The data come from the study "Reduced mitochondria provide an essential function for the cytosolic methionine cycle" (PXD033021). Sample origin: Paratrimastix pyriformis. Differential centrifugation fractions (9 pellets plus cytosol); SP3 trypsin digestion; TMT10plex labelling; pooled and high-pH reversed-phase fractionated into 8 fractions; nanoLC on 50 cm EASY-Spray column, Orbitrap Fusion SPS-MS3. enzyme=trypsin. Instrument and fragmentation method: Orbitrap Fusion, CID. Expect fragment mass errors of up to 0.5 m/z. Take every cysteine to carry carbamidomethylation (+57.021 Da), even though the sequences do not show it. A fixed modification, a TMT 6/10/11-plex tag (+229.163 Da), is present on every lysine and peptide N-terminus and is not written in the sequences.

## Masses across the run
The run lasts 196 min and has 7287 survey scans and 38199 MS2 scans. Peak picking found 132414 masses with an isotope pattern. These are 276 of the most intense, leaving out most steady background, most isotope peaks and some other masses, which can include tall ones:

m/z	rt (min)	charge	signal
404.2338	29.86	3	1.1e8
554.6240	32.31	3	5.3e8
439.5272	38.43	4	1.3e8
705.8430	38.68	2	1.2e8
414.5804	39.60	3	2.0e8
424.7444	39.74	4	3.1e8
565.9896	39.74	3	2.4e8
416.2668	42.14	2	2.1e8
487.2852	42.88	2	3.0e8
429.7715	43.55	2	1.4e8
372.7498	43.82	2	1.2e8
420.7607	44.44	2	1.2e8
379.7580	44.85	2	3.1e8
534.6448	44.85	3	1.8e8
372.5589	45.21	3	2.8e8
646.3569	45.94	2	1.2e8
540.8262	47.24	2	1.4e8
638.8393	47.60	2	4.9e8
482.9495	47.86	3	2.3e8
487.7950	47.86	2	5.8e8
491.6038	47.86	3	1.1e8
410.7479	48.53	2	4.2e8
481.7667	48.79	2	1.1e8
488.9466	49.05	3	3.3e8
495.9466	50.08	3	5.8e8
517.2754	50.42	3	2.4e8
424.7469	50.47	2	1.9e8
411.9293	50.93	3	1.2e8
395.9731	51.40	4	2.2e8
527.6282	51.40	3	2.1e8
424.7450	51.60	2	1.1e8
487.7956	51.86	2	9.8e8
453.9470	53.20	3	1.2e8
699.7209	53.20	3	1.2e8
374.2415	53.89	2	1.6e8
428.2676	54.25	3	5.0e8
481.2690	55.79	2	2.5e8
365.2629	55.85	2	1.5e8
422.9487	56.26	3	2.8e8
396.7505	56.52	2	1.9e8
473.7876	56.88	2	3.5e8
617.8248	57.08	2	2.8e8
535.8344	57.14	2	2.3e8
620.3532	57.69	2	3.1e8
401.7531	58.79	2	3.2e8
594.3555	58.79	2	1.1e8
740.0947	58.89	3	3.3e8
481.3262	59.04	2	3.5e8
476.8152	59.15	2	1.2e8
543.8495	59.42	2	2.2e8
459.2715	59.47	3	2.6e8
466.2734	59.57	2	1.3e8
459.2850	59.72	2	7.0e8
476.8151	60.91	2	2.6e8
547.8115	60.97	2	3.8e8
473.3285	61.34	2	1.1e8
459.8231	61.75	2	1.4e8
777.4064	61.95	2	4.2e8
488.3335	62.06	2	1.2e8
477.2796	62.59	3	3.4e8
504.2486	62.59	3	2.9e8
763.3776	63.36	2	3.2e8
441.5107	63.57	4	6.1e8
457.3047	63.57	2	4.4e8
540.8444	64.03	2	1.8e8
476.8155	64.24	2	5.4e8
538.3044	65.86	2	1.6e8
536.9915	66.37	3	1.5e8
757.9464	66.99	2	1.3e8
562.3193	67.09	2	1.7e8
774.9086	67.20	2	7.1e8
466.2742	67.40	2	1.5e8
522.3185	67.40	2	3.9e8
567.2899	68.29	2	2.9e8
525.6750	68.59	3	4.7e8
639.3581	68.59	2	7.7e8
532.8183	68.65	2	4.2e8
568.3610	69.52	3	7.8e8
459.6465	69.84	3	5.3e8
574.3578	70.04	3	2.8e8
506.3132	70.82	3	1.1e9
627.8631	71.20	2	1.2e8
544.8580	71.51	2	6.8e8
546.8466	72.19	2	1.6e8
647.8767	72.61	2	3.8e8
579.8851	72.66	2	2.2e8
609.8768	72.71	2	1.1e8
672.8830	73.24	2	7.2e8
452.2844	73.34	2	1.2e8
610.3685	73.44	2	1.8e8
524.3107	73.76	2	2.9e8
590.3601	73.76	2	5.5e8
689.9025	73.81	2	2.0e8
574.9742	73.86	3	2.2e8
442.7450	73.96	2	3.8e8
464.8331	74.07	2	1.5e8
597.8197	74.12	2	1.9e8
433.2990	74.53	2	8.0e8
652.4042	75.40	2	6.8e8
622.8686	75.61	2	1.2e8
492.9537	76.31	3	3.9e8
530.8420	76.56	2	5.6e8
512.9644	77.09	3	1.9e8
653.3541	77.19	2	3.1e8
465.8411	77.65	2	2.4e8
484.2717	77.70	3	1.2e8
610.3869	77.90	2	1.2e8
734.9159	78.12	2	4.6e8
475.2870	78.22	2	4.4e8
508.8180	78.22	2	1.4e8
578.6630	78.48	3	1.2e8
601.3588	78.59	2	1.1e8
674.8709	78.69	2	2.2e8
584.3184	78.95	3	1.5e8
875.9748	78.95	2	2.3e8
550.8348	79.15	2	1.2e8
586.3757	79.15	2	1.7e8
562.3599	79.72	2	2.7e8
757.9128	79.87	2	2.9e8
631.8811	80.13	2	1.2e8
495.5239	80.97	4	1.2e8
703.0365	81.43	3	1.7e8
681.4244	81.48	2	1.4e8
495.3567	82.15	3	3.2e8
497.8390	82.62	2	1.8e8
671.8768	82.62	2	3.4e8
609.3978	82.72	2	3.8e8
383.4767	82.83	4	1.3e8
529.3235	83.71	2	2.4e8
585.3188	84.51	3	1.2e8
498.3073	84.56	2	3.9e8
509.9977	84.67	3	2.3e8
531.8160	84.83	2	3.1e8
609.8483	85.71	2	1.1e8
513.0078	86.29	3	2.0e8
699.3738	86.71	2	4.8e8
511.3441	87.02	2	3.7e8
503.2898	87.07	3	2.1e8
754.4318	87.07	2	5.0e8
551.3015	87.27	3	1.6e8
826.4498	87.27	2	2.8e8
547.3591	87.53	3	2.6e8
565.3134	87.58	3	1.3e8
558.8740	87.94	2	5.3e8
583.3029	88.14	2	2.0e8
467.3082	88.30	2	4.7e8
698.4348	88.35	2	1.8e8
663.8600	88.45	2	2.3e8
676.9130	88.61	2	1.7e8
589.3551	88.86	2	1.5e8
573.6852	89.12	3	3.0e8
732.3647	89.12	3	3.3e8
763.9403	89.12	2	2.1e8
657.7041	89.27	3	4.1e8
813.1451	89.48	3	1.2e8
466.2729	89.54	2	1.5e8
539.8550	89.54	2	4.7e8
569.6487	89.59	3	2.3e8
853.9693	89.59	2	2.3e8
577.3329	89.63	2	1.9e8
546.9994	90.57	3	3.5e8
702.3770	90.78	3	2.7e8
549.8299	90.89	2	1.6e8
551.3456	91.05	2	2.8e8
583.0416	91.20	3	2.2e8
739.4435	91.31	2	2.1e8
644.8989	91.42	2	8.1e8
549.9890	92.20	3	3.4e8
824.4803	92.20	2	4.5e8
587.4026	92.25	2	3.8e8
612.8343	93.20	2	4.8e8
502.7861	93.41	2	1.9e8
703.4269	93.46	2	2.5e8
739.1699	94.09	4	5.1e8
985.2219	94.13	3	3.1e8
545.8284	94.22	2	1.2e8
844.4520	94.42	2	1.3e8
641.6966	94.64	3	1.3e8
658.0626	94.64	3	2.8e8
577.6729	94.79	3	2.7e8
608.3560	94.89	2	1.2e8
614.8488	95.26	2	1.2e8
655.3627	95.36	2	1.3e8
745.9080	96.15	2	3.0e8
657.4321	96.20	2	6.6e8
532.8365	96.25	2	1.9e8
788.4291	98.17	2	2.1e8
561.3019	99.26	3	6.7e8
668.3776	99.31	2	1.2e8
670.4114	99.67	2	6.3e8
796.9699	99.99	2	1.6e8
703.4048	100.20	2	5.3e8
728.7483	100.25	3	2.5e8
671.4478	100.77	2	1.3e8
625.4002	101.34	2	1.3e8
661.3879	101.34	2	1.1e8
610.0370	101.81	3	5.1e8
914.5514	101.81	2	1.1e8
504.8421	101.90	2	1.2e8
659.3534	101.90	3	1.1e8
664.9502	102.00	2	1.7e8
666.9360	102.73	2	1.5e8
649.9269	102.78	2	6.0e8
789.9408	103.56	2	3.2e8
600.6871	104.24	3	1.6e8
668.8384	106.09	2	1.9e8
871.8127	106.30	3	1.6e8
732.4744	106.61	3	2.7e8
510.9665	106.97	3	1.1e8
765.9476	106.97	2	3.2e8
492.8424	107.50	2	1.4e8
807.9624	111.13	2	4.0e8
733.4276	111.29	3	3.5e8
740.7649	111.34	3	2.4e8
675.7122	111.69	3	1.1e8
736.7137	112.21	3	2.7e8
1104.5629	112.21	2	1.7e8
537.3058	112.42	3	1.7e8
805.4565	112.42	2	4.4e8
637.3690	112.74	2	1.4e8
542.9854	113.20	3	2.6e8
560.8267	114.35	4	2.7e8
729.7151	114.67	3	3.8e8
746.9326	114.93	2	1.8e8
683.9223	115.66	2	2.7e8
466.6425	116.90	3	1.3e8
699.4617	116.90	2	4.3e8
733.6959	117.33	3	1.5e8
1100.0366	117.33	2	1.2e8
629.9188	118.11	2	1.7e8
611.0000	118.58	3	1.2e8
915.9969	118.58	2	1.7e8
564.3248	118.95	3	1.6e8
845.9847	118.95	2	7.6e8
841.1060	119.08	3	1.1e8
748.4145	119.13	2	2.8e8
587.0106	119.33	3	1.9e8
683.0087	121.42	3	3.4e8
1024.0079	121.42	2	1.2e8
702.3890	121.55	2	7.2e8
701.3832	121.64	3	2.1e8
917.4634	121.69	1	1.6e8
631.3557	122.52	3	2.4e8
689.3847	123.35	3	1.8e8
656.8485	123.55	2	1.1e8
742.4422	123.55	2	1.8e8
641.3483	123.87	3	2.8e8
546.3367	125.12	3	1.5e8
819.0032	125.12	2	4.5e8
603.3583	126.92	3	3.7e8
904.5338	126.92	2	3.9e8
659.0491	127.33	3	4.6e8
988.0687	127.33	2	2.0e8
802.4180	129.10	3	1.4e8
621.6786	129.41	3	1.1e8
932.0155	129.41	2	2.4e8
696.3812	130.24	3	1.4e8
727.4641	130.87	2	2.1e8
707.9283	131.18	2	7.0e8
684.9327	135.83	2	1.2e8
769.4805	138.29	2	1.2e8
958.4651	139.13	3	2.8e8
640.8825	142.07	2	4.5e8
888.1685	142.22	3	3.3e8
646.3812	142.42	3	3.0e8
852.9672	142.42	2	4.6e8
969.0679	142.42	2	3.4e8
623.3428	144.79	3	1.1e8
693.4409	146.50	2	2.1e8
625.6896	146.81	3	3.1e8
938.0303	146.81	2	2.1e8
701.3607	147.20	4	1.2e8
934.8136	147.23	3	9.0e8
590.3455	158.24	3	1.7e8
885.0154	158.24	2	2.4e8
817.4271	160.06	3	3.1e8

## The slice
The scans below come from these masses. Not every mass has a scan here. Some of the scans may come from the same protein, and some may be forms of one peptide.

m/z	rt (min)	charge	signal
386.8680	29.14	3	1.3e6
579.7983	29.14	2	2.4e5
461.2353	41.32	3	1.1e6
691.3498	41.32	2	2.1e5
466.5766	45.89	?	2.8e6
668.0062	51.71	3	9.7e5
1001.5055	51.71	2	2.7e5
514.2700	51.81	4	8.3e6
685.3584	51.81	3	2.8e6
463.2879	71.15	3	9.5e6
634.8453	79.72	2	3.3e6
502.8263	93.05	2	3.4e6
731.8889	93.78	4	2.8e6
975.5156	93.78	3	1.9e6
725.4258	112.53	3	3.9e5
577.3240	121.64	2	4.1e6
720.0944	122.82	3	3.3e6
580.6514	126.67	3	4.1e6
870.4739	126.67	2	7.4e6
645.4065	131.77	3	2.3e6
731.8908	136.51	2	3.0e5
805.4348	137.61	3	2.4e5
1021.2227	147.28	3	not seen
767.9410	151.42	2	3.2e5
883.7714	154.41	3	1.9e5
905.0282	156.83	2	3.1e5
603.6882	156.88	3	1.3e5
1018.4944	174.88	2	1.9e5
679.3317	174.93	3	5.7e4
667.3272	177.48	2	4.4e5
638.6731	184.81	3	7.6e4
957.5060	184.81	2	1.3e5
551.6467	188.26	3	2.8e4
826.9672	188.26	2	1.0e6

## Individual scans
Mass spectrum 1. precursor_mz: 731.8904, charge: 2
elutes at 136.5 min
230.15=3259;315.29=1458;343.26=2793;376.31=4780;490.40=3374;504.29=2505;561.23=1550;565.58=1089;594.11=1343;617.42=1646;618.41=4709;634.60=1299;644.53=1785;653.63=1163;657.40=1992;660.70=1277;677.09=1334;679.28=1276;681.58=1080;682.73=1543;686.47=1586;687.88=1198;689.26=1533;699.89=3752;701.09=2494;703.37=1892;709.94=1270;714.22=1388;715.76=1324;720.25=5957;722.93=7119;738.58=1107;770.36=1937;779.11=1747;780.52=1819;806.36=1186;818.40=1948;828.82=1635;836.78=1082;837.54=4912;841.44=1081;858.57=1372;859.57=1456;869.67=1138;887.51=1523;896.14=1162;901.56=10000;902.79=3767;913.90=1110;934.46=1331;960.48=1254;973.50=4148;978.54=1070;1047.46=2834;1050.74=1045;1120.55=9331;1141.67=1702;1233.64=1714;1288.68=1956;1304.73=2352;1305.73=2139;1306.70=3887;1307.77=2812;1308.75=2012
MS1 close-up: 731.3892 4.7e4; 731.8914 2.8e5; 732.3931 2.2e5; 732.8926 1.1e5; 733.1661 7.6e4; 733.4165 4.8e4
Peptide: LFAGLSCYFR [good]
Identified fragments: 315.29 a1 | 343.26 b1 | 490.40 b2 | 618.41 b4 | 722.93 precursor-H2O++ | 818.40 b6 | 960.48 b7-H2O | 973.50 y8 | 978.54 b7 | 1120.55 y9 | 1141.67 b8 | 1288.68 b9

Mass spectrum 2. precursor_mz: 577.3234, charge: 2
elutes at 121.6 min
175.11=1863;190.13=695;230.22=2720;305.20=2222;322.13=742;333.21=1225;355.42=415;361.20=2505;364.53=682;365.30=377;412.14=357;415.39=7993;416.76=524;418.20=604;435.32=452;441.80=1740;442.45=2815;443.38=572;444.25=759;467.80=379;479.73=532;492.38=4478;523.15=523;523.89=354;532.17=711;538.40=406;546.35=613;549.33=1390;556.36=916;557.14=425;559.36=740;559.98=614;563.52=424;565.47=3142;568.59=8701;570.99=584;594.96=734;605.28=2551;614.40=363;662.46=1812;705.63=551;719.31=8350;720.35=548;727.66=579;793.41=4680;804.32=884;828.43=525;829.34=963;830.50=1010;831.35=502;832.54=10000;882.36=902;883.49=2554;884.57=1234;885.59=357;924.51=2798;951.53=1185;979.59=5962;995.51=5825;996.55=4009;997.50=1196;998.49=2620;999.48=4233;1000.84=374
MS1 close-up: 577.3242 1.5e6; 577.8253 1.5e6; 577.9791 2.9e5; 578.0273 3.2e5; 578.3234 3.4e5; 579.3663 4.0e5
Peptide: MMLNLFR [firm]
Identified fragments: 175.11 y1 | 305.20 y2-NH3 | 322.13 y2 | 333.21 a1 | 361.20 b1 | 418.20 y3-NH3 | 435.32 y3 | 492.38 b2 | 549.33 y4 | 568.59 precursor-H2O++ | 605.28 b3 | 662.46 y5 | 719.31 b4 | 720.35 b4 M+1 | 793.41 y6 | 832.54 b5 | 951.53 a6 | 979.59 b6

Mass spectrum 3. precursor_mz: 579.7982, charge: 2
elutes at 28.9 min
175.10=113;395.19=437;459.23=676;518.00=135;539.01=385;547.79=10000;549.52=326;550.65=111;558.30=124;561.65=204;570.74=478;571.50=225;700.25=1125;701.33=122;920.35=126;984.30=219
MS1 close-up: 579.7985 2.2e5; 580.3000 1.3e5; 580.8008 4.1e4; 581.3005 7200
Peptide: GANLDM[Oxidation]HR [good]
Identified fragments: 175.10 y1 | 459.23 y3 | 570.74 precursor-H2O++ | 700.25 b5 | 701.33 b5 M+1 | 984.30 b7

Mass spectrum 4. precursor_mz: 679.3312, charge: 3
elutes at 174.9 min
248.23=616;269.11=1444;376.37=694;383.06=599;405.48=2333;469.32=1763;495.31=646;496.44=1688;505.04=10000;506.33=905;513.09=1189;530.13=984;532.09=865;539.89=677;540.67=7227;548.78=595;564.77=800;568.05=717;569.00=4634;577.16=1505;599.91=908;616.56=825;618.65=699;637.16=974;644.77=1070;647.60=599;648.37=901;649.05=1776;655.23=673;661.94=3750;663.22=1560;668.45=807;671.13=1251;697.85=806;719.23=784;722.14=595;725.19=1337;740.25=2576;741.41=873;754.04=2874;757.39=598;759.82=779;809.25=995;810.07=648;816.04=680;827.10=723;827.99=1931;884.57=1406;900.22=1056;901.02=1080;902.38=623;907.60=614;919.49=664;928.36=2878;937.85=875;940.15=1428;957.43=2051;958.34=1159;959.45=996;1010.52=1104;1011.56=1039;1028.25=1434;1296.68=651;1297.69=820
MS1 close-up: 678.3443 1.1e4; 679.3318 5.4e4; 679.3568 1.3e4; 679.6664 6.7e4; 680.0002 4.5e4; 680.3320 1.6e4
Peptide: FDGLFQAAGCPIFNSY [firm]
Identified fragments: 269.11 y2 | 383.06 y3 | 469.32 b6++ | 505.04 b7++ | 513.09 y4-NH3 | 530.13 y4 | 540.67 b8++ | 569.00 b9++ | 649.05 b10++ | 661.94 b4 | 722.14 y6-H2O | 740.25 y6 | 741.41 y6 M+1 | 754.04 b12++ | 809.25 b5 | 810.07 b5 M+1 | 884.57 b14++ | 900.22 y7 | 928.36 b15++ | 957.43 y8 | 958.34 y8 M+1 | 1028.25 y9 | 1296.68 b10

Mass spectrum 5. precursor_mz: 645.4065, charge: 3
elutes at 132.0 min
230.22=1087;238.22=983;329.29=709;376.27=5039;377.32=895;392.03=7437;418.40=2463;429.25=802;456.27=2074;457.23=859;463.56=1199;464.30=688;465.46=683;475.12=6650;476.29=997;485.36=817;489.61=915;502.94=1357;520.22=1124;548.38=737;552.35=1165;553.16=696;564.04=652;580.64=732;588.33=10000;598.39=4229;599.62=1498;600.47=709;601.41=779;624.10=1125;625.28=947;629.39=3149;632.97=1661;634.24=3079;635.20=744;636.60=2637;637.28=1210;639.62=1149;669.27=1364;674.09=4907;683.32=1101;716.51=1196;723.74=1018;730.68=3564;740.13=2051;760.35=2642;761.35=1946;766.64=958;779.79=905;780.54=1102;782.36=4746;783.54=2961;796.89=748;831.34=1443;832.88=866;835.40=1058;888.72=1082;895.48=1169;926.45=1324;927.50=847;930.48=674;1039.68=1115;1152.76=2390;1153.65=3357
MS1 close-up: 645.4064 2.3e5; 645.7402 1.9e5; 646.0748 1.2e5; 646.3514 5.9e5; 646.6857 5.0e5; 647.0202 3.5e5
Peptide: LAALPACLIHGLVK [firm]
Identified fragments: 238.22 y2++ | 376.27 y1 | 377.32 y1 M+1 | 392.03 y5++ | 463.56 b7++ | 475.12 y2 | 476.29 y2 M+1 | 485.36 b3 | 520.22 b8++ | 588.33 y3 | 598.39 b4 | 639.62 precursor-H2O+++ | 669.27 y10++ | 674.09 b11++ | 730.68 b12++ | 779.79 b13++ | 782.36 y5 | 783.54 y5 M+1 | 796.89 y13++ | 895.48 y6 | 926.45 b7 | 927.50 b7 M+1 | 1039.68 b8 | 1152.76 b9

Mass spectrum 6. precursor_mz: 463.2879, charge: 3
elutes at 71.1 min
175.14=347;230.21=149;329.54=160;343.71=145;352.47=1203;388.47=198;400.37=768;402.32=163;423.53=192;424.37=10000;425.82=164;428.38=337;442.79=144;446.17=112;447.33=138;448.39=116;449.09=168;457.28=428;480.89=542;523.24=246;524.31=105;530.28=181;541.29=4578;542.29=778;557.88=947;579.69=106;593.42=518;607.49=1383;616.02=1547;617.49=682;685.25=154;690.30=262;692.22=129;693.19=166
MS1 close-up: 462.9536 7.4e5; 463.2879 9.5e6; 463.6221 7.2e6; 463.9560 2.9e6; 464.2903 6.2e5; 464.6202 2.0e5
Peptide: LLEYVIPVGR [tentative]
Identified fragments: 175.14 y1 | 424.37 b5++ | 480.89 b6++ | 523.24 y9++ | 541.29 y5 | 542.29 y5 M+1 | 607.49 b9++

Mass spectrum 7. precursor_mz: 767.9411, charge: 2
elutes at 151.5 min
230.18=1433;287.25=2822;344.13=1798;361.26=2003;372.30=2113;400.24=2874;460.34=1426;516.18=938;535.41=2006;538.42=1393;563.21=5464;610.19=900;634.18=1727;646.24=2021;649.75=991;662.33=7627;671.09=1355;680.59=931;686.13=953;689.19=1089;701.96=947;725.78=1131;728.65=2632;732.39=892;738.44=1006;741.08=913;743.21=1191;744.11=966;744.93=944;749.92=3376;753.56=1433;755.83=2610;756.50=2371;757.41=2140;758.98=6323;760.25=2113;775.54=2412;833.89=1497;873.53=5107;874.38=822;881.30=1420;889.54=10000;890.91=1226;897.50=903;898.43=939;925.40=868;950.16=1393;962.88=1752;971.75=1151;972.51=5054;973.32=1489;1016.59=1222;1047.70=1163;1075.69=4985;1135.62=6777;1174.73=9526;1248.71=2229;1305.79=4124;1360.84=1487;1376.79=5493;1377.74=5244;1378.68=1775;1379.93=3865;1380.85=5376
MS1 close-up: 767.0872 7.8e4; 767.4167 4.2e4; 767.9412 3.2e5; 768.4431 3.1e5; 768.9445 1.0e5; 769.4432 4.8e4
Peptide: GLYVLNWVWR [firm]
Identified fragments: 287.25 b1 | 361.26 y2 | 372.30 a2 | 400.24 b2 | 460.34 y3 | 535.41 a3 | 563.21 b3 | 646.24 y4 | 662.33 b4 | 758.98 precursor-H2O++ | 775.54 b5 | 873.53 y6 | 874.38 y6 M+1 | 889.54 b6 | 972.51 y7 | 973.32 y7 M+1 | 1075.69 b7 | 1135.62 y8 | 1174.73 b8 | 1248.71 y9 | 1360.84 b9

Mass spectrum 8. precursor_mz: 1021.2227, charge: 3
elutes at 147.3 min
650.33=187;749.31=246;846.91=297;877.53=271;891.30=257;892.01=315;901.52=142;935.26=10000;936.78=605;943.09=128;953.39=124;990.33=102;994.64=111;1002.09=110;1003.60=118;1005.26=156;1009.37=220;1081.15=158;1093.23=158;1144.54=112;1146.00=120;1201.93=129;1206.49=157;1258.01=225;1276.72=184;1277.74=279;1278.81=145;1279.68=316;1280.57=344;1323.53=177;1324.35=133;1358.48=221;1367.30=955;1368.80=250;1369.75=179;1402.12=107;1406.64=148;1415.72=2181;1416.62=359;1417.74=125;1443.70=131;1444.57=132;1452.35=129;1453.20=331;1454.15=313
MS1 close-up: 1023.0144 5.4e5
Peptide: no reliable match

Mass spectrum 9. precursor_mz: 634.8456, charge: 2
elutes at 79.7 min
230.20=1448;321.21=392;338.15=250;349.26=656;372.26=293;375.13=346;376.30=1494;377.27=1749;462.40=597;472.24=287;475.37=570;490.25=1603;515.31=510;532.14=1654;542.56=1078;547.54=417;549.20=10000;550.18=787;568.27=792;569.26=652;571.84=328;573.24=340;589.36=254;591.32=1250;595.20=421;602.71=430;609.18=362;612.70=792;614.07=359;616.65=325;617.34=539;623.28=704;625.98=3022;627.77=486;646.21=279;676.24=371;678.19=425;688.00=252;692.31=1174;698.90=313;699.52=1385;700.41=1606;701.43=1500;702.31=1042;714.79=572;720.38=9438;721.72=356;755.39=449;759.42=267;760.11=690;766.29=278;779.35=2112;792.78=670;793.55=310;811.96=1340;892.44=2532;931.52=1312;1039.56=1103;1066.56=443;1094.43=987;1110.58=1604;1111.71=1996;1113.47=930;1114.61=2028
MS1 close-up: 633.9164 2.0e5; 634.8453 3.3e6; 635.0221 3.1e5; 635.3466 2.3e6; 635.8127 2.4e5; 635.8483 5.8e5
Peptide: FITEPNYR [firm]
Identified fragments: 321.21 y2-NH3 | 338.15 y2 | 349.26 a1 | 377.27 b1 | 462.40 a2 | 472.24 b2-H2O | 490.25 b2 | 532.14 y4-NH3 | 549.20 y4 | 550.18 y4 M+1 | 573.24 b3-H2O | 591.32 b3 | 625.98 precursor-H2O++ | 720.38 b4 | 779.35 y6 | 892.44 y7 | 931.52 b6 | 1066.56 a7 | 1094.43 b7

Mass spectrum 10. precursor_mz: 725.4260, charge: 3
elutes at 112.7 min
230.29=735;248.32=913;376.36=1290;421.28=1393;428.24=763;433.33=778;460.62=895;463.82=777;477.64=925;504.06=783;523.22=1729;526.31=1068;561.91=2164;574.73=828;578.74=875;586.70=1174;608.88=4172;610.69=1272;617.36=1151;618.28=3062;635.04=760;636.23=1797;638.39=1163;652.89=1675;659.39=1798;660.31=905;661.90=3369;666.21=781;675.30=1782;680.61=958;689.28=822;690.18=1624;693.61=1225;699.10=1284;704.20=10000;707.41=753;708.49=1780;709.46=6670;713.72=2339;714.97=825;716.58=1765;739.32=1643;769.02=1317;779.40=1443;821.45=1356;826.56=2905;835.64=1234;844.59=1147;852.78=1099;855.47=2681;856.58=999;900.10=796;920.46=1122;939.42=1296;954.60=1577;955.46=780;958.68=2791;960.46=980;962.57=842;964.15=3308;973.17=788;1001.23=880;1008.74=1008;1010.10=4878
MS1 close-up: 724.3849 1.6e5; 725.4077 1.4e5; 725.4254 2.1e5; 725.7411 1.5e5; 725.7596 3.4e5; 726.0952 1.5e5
Peptide: RINVEIPALSITDM[Oxidation]K [firm]
Identified fragments: 376.36 y1 | 421.28 b5++ | 523.22 y2 | 526.31 b7++ | 561.91 b8++ | 610.69 y9++ | 618.28 b9++ | 638.39 y3 | 661.90 b10++ | 709.46 b11-H2O++ | 739.32 y4 | 769.02 b12++ | 826.56 b13++ | 900.10 b14++ | 939.42 y6 | 954.60 b6 | 955.46 b6 M+1

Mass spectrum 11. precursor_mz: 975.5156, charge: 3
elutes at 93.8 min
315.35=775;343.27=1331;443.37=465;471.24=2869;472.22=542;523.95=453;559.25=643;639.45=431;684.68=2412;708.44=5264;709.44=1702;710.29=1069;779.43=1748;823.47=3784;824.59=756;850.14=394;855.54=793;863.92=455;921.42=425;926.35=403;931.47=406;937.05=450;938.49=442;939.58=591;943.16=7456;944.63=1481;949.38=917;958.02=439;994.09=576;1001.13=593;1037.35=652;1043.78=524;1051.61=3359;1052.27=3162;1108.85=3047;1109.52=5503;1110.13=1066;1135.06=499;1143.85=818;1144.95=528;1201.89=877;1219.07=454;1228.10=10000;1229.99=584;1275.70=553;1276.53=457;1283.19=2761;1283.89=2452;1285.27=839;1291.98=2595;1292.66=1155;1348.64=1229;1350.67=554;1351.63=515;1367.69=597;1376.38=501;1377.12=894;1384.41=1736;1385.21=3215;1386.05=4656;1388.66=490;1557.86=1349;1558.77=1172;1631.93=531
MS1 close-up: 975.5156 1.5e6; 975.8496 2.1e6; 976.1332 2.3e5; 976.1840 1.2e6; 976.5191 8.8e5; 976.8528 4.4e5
Peptide: IQPAAGSAASQRPPYYVDDANFK [firm]
Identified fragments: 315.35 a1 | 343.27 b1 | 443.37 a2 | 471.24 b2 | 472.22 b2 M+1 | 639.45 b4 | 684.68 b12++ | 708.44 y4 | 709.44 y4 M+1 | 779.43 y11++ | 823.47 y5 | 824.59 y5 M+1 | 938.49 y6 | 944.63 b16++ | 994.09 b17++ | 1051.61 b18++ | 1109.52 b19++ | 1143.85 y19++ | 1201.89 b21++ | 1228.10 y21++ | 1291.98 y22++ | 1367.69 b12 | 1557.86 y11 | 1558.77 y11 M+1

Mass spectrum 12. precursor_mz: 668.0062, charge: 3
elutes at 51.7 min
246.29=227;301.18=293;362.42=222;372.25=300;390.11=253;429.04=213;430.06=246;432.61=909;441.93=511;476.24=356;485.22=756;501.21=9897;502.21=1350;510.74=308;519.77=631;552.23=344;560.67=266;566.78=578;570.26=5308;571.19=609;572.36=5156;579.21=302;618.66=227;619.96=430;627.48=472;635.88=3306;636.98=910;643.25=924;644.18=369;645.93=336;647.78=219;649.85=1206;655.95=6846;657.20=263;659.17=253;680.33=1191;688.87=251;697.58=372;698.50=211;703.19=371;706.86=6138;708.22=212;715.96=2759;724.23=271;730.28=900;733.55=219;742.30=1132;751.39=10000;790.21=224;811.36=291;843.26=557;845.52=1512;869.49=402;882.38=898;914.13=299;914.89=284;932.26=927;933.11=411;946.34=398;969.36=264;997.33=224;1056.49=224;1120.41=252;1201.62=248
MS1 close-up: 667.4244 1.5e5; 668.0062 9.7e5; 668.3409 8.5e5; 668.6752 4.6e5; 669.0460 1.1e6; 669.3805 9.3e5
Peptide: AAPTPGSASSTDSAAPSAAR [firm]
Identified fragments: 301.18 b1 | 372.25 b2 | 501.21 y5 | 502.21 y5 M+1 | 560.67 y12++ | 570.26 b4 | 571.19 b4 M+1 | 572.36 y6 | 579.21 b11++ | 643.25 y7 | 644.18 y7 M+1 | 680.33 b13++ | 706.86 b14-H2O++ | 715.96 b14++ | 730.28 y8 | 742.30 b15-H2O++ | 751.39 b15++ | 811.36 b7 | 845.52 y9 | 882.38 b8 | 946.34 y10 | 969.36 b9 | 1056.49 b10 | 1120.41 y12

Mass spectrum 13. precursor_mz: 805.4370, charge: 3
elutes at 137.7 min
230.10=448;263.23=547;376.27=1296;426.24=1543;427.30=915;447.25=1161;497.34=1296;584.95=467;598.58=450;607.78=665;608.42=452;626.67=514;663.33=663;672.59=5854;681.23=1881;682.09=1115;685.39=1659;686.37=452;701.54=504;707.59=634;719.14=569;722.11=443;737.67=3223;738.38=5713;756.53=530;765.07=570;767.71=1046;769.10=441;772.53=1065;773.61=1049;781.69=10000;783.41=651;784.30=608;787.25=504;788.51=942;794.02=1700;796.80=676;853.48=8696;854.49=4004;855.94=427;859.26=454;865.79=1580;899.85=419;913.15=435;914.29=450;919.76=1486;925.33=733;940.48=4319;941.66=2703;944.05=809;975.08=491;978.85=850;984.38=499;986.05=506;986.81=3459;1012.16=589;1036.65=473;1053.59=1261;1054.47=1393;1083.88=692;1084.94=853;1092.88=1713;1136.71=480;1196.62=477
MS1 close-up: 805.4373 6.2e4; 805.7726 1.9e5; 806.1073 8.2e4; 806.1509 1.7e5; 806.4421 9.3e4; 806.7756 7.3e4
Peptide: PVAPSPFSDSFLSPAPATLAGR [good]
Identified fragments: 426.24 b2 | 497.34 b3 | 663.33 b5-H2O | 672.59 b11-H2O++ | 681.23 b11++ or b5 | 685.39 y7 | 686.37 y7 M+1 | 737.67 b12++ | 756.53 y8 | 772.53 b13-H2O++ | 781.69 b13++ | 853.48 y9 | 854.49 y9 M+1 | 865.79 b15++ | 940.48 y10 | 941.66 y10 M+1 | 986.05 y20-H2O++ | 1053.59 y11 | 1196.62 b10-H2O

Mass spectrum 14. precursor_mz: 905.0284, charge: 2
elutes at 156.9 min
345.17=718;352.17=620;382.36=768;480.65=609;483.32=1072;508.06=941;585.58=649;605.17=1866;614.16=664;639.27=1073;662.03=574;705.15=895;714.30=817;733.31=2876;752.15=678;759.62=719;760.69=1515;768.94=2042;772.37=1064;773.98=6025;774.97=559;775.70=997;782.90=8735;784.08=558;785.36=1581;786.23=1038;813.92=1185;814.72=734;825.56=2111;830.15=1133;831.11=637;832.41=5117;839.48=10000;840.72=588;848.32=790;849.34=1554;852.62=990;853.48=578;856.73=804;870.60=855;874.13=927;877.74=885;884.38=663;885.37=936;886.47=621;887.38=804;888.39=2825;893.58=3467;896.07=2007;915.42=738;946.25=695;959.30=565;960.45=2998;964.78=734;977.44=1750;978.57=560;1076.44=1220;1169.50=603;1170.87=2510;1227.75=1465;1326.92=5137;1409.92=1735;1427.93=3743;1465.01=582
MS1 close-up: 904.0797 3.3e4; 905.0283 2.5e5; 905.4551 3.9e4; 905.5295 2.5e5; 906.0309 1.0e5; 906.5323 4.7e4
Peptide: DFLQVAGPLGVTHLL [firm]
Identified fragments: 345.17 b1 | 382.36 y3 | 483.32 y4 | 605.17 b3 | 639.27 y6 | 733.31 b4 | 773.98 b13-H2O++ | 782.90 b13++ | 832.41 b5 | 839.48 b14++ | 849.34 y8 | 885.37 b6-H2O | 888.39 y9-H2O | 896.07 precursor-H2O++ | 960.45 b7 | 977.44 y10 | 978.57 y10 M+1 | 1076.44 y11 | 1227.75 b10 | 1326.92 b11 | 1427.93 b12

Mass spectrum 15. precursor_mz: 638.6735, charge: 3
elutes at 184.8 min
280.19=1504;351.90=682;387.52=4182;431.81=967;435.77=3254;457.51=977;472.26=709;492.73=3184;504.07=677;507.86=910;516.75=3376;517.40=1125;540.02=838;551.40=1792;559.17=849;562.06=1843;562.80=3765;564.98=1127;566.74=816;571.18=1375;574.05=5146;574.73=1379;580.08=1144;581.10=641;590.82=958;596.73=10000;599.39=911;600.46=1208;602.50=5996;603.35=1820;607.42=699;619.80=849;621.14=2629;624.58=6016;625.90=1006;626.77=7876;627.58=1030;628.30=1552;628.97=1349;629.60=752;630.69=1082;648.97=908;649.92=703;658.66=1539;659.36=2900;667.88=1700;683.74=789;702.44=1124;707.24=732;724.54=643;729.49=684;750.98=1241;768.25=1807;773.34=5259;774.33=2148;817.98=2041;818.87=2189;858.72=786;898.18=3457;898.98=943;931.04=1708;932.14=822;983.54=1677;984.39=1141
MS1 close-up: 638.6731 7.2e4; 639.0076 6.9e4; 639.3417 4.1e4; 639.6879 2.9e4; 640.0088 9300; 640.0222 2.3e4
Peptide: IVLFAPLYTSNWCT [good]
Identified fragments: 492.73 b7++ | 564.98 b8-H2O++ | 574.05 b8++ | 580.08 y4 | 624.58 b9++ | 667.88 b10++ | 702.44 b4 | 768.25 y6 | 773.34 b5 | 774.33 b5 M+1 | 817.98 b12++ | 898.18 b13++ | 983.54 b7 | 984.39 b7 M+1

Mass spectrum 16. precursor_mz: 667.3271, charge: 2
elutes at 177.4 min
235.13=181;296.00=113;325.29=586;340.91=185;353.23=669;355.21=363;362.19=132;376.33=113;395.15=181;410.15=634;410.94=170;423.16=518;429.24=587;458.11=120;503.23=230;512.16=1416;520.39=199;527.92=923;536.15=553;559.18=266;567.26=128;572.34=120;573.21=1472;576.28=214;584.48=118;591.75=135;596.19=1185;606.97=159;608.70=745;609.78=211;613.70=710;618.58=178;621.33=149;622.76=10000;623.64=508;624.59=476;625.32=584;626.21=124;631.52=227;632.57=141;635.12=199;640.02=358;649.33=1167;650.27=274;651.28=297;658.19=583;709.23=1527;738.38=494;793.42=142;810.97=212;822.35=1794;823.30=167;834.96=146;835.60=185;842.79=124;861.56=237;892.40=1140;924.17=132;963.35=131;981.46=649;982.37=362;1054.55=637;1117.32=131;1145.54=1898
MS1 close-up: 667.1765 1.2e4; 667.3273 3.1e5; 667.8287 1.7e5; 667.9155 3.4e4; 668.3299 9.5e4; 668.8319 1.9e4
Peptide: no peptide assigned

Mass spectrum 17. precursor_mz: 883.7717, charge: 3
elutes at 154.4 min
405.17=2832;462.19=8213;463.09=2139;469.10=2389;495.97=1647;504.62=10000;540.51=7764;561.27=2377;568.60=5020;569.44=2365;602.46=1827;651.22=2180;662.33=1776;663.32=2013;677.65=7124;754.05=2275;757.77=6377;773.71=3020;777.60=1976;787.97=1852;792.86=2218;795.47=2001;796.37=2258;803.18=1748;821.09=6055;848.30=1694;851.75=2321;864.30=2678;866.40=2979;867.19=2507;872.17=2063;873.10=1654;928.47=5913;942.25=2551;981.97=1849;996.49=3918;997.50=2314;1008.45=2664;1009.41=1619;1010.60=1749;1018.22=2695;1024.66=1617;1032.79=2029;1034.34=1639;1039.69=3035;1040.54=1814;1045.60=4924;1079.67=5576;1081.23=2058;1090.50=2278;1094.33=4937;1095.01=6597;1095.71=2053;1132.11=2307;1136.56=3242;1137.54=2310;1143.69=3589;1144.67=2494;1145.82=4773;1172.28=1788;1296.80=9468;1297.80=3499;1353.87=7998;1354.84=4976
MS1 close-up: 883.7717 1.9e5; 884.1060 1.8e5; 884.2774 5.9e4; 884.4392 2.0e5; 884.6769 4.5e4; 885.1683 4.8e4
Against scan 4, this peptide measures about 613.32 Da heavier. The peaks in common include scan 4's b4, b10 and b12++. Shifted by that mass: that scan's y3 to 996.49 (y9 here), y4 to 1143.69 (y10 here), y6 to 1353.87 (y12 here).
Peptide: FDGLFQAAGCPIFNSYAVTADR [good]
Identified fragments: 462.19 y4 | 463.09 y4 M+1 | 561.27 y5 | 662.33 b4 | 677.65 y12++ | 754.05 b12++ | 757.77 y13++ | 795.47 y7 | 996.49 y9 | 997.50 y9 M+1 | 1008.45 b7 | 1009.41 b7 M+1 | 1079.67 b8 or y20++ | 1095.01 b18++ | 1136.56 b9 | 1137.54 b9 M+1 | 1143.69 y10 | 1144.67 y10 M+1 | 1296.80 b10 | 1297.80 b10 M+1 | 1353.87 y12 | 1354.84 y12 M+1

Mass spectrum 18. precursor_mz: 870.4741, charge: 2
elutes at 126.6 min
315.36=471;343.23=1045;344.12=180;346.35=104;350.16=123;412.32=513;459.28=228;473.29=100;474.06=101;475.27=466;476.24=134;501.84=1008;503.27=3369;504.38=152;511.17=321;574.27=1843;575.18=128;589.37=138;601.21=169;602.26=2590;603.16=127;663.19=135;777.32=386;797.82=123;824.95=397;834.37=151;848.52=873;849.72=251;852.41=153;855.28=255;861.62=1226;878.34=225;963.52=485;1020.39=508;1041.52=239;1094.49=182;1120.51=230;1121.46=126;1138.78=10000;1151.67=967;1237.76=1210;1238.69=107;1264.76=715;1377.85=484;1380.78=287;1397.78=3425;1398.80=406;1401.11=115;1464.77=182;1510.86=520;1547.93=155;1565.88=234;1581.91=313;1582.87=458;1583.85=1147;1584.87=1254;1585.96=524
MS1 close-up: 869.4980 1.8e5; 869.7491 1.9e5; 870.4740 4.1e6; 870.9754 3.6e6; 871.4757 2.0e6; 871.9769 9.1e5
Peptide: ICVPYTGMILSTR [firm]
Identified fragments: 315.36 a1 | 343.23 b1 | 459.28 y4-NH3 | 475.27 a2 | 503.27 b2 | 504.38 b2 M+1 | 574.27 a3 | 602.26 b3 | 603.16 b3 M+1 | 777.32 y7 | 861.62 precursor-H2O++ | 963.52 b6 | 1020.39 b7 | 1041.52 y9 | 1120.51 y10-H2O | 1121.46 y10-H2O M+1 | 1138.78 y10 | 1151.67 b8 | 1237.76 y11 | 1238.69 y11 M+1 | 1264.76 b9 | 1377.85 b10 | 1380.78 y12-NH3 | 1397.78 y12 | 1398.80 y12 M+1 | 1565.88 b12

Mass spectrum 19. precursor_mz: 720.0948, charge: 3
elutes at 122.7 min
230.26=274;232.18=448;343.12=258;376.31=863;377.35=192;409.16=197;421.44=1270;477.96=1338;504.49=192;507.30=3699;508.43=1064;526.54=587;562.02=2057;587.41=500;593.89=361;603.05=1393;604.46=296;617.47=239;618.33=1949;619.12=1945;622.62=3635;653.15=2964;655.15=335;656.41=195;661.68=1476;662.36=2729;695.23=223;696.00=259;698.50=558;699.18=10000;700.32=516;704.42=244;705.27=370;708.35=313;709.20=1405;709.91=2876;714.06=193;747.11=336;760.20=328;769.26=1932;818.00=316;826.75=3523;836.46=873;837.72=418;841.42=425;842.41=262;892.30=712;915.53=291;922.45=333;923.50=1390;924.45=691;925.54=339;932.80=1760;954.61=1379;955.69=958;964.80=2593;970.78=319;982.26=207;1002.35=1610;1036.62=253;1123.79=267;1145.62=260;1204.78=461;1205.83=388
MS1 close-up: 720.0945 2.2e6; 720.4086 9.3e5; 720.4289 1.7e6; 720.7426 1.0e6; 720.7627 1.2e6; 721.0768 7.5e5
Compared with scan 10, the neutral mass is about 15.99 Da lighter. Recurring here: that scan's b6, b7++, b8++, b9++, b10++, b12++, b13++ and y1. Shifted by that mass, divided by the ion's charge: that scan's y2 to 507.30, y6 to 923.50, y9++ to 603.05.
Peptide: RINVEIPALSITDMK [firm]
Identified fragments: 376.31 y1 | 377.35 y1 M+1 | 421.44 b5++ | 477.96 b6++ | 507.30 y2 | 508.43 y2 M+1 | 526.54 b7++ | 562.02 b8++ | 593.89 y9-H2O++ | 603.05 y9++ | 618.33 b9++ | 653.15 b10-H2O++ | 662.36 b10++ | 709.91 b11-NH3++ or b11-H2O++ | 769.26 b12++ | 826.75 b13++ | 836.46 y5 | 841.42 b5 | 842.41 b5 M+1 | 923.50 y6 | 924.45 y6 M+1 | 954.61 b6 | 955.69 b6 M+1 | 1036.62 y7 | 1204.78 y9 | 1205.83 y9 M+1

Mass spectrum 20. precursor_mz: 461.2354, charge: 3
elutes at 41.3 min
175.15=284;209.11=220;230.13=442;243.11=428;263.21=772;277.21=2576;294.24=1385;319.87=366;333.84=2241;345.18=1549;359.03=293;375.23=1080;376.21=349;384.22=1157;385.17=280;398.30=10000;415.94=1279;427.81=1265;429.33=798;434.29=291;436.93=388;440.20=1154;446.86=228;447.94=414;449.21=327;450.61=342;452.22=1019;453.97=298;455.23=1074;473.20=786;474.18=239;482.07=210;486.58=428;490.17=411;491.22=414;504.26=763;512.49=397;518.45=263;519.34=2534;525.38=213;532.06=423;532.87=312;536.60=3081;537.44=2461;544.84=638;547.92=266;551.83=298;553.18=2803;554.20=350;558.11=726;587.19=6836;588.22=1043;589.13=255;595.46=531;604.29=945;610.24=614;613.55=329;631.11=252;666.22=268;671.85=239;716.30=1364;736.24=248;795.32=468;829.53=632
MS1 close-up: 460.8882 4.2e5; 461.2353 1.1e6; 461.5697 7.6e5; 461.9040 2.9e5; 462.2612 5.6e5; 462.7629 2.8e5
Peptide: DAHLEPDAER [firm]
Identified fragments: 175.15 y1 | 277.21 b3++ | 294.24 y5++ | 333.84 b4++ | 345.18 b1 | 375.23 y3 | 376.21 y3 M+1 | 398.30 b5++ | 455.23 precursor-H2O+++ | 490.17 y4 | 519.34 y9++ | 553.18 b3 | 554.20 b3 M+1 | 587.19 y5 | 588.22 y5 M+1 | 604.29 b9++ | 666.22 b4 | 716.30 y6 | 795.32 b5

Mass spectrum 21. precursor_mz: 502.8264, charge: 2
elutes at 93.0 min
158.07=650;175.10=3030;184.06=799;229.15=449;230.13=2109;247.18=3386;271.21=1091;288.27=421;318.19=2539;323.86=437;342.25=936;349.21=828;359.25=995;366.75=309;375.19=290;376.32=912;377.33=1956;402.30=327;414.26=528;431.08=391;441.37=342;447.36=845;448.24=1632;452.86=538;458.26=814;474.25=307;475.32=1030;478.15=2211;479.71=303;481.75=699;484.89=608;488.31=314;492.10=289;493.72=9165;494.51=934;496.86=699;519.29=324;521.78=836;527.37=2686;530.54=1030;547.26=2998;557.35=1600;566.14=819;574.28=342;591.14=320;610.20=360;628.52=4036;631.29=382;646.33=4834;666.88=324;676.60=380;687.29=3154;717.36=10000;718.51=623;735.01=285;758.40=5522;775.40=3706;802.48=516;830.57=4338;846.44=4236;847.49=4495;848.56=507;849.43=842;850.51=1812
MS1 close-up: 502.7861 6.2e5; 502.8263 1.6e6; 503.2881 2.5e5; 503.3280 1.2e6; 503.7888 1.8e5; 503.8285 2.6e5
Peptide: FAVVAIR [tentative]; alternatively FAVVALR [tentative]
Identified fragments, taking the likeliest candidate: 158.07 y1-NH3 | 175.10 y1 | 271.21 y2-NH3 | 288.27 y2 | 342.25 y3-NH3 | 349.21 a1 | 359.25 y3 | 377.33 b1 | 448.24 b2 | 458.26 y4 | 493.72 precursor-H2O++ | 519.29 a3 | 547.26 b3 | 557.35 y5 | 628.52 y6 | 646.33 b4 | 717.36 b5 | 718.51 b5 M+1 | 802.48 a6 | 830.57 b6

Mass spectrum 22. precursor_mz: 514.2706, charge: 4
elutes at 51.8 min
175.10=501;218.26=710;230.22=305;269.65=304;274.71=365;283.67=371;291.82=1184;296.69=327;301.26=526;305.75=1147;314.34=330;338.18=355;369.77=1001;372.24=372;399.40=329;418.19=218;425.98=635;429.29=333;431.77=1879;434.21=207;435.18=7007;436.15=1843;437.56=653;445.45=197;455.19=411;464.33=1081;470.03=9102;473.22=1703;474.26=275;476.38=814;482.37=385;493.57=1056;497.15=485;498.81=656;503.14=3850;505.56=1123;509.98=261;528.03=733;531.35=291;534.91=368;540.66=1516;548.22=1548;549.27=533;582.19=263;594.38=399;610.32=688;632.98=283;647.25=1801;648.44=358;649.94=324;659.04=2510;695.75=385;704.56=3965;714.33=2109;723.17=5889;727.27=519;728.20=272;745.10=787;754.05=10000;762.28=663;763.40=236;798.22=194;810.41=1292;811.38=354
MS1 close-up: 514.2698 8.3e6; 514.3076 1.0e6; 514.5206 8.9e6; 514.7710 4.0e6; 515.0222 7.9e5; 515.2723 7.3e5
Peptide: AATHQERPGDDVLPYR [firm]
Identified fragments: 175.10 y1 | 301.26 b1 | 305.75 b4++ | 338.18 y2 | 369.77 b5++ | 372.24 b2 | 431.77 b10+++ | 435.18 y3 | 436.15 y3 M+1 | 455.19 b3-H2O | 470.03 b11+++ | 473.22 b3 | 474.26 b3 M+1 | 503.14 b12+++ | 540.66 b13+++ | 548.22 y4 | 549.27 y4 M+1 | 594.38 y10++ | 610.32 b4 | 647.25 y5 | 648.44 y5 M+1 | 659.04 y11++ | 704.56 b11++ | 714.33 y12-NH3++ or y12-H2O++ | 723.17 y12++ | 754.05 b12++ | 762.28 y6 | 763.40 y6 M+1 | 810.41 b13++

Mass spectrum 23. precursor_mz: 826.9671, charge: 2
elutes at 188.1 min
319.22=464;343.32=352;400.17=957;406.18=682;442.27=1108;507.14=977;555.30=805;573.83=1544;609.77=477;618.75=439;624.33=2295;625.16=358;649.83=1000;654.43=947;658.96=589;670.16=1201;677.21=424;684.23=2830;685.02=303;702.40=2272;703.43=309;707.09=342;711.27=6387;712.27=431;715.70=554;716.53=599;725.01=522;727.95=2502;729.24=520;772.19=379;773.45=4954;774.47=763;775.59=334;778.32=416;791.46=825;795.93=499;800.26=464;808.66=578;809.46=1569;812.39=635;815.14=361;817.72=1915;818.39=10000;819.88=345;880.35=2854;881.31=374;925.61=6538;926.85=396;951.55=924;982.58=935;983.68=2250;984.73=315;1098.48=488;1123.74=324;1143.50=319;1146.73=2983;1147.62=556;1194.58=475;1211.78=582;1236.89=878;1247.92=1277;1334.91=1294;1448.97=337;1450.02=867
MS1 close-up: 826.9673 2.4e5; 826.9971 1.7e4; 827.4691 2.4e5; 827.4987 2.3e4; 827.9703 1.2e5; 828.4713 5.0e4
Against scan 15, the neutral mass is about 261.08 Da lighter. Recurring here: scan 15's b4, b5 and b7. Shifted by that mass: scan 15's y4 to 319.22 (y2 here), y6 to 507.14 (y4 here).
Peptide: IVLFAPLYTSNW [firm]
Identified fragments: 319.22 y2 | 343.32 b1 | 406.18 y3 | 442.27 b2 | 507.14 y4 | 555.30 b3 | 670.16 y5 | 684.23 b4-H2O | 702.40 b4 | 703.43 b4 M+1 | 773.45 b5 | 774.47 b5 M+1 | 818.39 precursor-H2O++ | 880.35 y7 | 881.31 y7 M+1 | 951.55 y8 | 983.68 b7 | 984.73 b7 M+1 | 1098.48 y9 | 1146.73 b8 | 1147.62 b8 M+1 | 1194.58 y10-NH3 | 1247.92 b9 | 1334.91 b10 | 1448.97 b11

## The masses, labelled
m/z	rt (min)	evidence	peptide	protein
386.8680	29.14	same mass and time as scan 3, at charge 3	GANLDM[Oxidation]HR	Hydrogenase maturase (A0ABQ8UWZ2)
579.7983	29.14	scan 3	GANLDM[Oxidation]HR	Hydrogenase maturase (A0ABQ8UWZ2)
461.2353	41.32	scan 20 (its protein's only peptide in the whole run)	DAHLEPDAER	TBCC domain-containing protein 1 (A0ABQ8UVI7) (rests on one peptide)
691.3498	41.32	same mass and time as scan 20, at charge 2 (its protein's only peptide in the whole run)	DAHLEPDAER	TBCC domain-containing protein 1 (A0ABQ8UVI7) (rests on one peptide)
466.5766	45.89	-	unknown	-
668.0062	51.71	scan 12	AAPTPGSASSTDSAAPSAAR	Nascent polypeptide-associated complex subunit alpha, muscle-specific form-like (A0ABQ8UY79)
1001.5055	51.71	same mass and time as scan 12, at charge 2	AAPTPGSASSTDSAAPSAAR	Nascent polypeptide-associated complex subunit alpha, muscle-specific form-like (A0ABQ8UY79)
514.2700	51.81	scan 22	AATHQERPGDDVLPYR	Uncharacterized protein (A0ABQ8USX0)
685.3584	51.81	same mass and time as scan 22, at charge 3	AATHQERPGDDVLPYR	Uncharacterized protein (A0ABQ8USX0)
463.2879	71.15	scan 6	LLEYVIPVGR (uncertain)	E3 ubiquitin-protein ligase HECTD1 (A0ABQ8URS7), if the peptide is right
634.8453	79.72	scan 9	FITEPNYR	ER lumen protein-retaining receptor (A0ABQ8U4Z8)
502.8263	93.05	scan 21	FAVVAIR (I or L uncertain)	E3 ubiquitin-protein ligase HECTD1 (A0ABQ8URS7)
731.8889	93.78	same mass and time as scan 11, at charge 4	IQPAAGSAASQRPPYYVDDANFK	Hydrogenase maturase (A0ABQ8UWZ2)
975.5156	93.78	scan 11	IQPAAGSAASQRPPYYVDDANFK	Hydrogenase maturase (A0ABQ8UWZ2)
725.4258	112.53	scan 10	RINVEIPALSITDM[Oxidation]K	Hydrogenase maturase (A0ABQ8UWZ2)
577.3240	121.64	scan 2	MMLNLFR	ER lumen protein-retaining receptor (A0ABQ8U4Z8)
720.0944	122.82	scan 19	RINVEIPALSITDMK	Hydrogenase maturase (A0ABQ8UWZ2)
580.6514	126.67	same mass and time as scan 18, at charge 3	ICVPYTGMILSTR	Hydrogenase maturase (A0ABQ8UWZ2)
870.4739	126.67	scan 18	ICVPYTGMILSTR	Hydrogenase maturase (A0ABQ8UWZ2)
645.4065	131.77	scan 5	LAALPACLIHGLVK	Uncharacterized protein (A0ABQ8USX0)
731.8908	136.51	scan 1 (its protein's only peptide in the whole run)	LFAGLSCYFR	BRCT domain-containing protein (A0ABQ8UIA6) (rests on one peptide)
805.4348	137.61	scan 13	PVAPSPFSDSFLSPAPATLAGR	Nascent polypeptide-associated complex subunit alpha, muscle-specific form-like (A0ABQ8UY79)
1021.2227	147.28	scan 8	unknown	-
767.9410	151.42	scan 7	GLYVLNWVWR	ER lumen protein-retaining receptor (A0ABQ8U4Z8)
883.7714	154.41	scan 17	FDGLFQAAGCPIFNSYAVTADR	Uncharacterized protein (A0ABQ8USX0)
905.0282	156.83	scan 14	DFLQVAGPLGVTHLL	Brix domain (A0ABQ8U9Y7)
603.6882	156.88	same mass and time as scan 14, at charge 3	DFLQVAGPLGVTHLL	Brix domain (A0ABQ8U9Y7)
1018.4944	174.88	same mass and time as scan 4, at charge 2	FDGLFQAAGCPIFNSY	Uncharacterized protein (A0ABQ8USX0)
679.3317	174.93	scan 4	FDGLFQAAGCPIFNSY	Uncharacterized protein (A0ABQ8USX0)
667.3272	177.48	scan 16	unknown	-
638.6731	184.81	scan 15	IVLFAPLYTSNWCT	Hydrogenase maturase (A0ABQ8UWZ2)
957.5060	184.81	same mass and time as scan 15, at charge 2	IVLFAPLYTSNWCT	Hydrogenase maturase (A0ABQ8UWZ2)
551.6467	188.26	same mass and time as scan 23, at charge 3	IVLFAPLYTSNW	Hydrogenase maturase (A0ABQ8UWZ2)
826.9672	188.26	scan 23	IVLFAPLYTSNW	Hydrogenase maturase (A0ABQ8UWZ2)

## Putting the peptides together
- Scans 2, 7 and 9: 3 peptides of ER lumen protein-retaining receptor (PAPYR_10875, A0ABQ8U4Z8). These scans cover residues 1-7 and 162-179 of its 445 residues.
- Scans 3, 10, 11, 15, 18, 19 and 23: 6 peptides of Hydrogenase maturase (PAPYR_1252, A0ABQ8UWZ2). These scans cover residues 109-122, 132-139, 197-211, 305-327 and 335-347 of its 635 residues.
- Scans 4, 5, 17 and 22: 4 peptides of Uncharacterized protein (PAPYR_1425, A0ABQ8USX0). These scans cover residues 147-162, 287-300 and 305-326 of its 709 residues.
- Scans 12 and 13: 2 peptides of Nascent polypeptide-associated complex subunit alpha, muscle-specific form-like (PAPYR_319, A0ABQ8UY79). These scans cover residues 261-280 and 773-794 of its 1229 residues.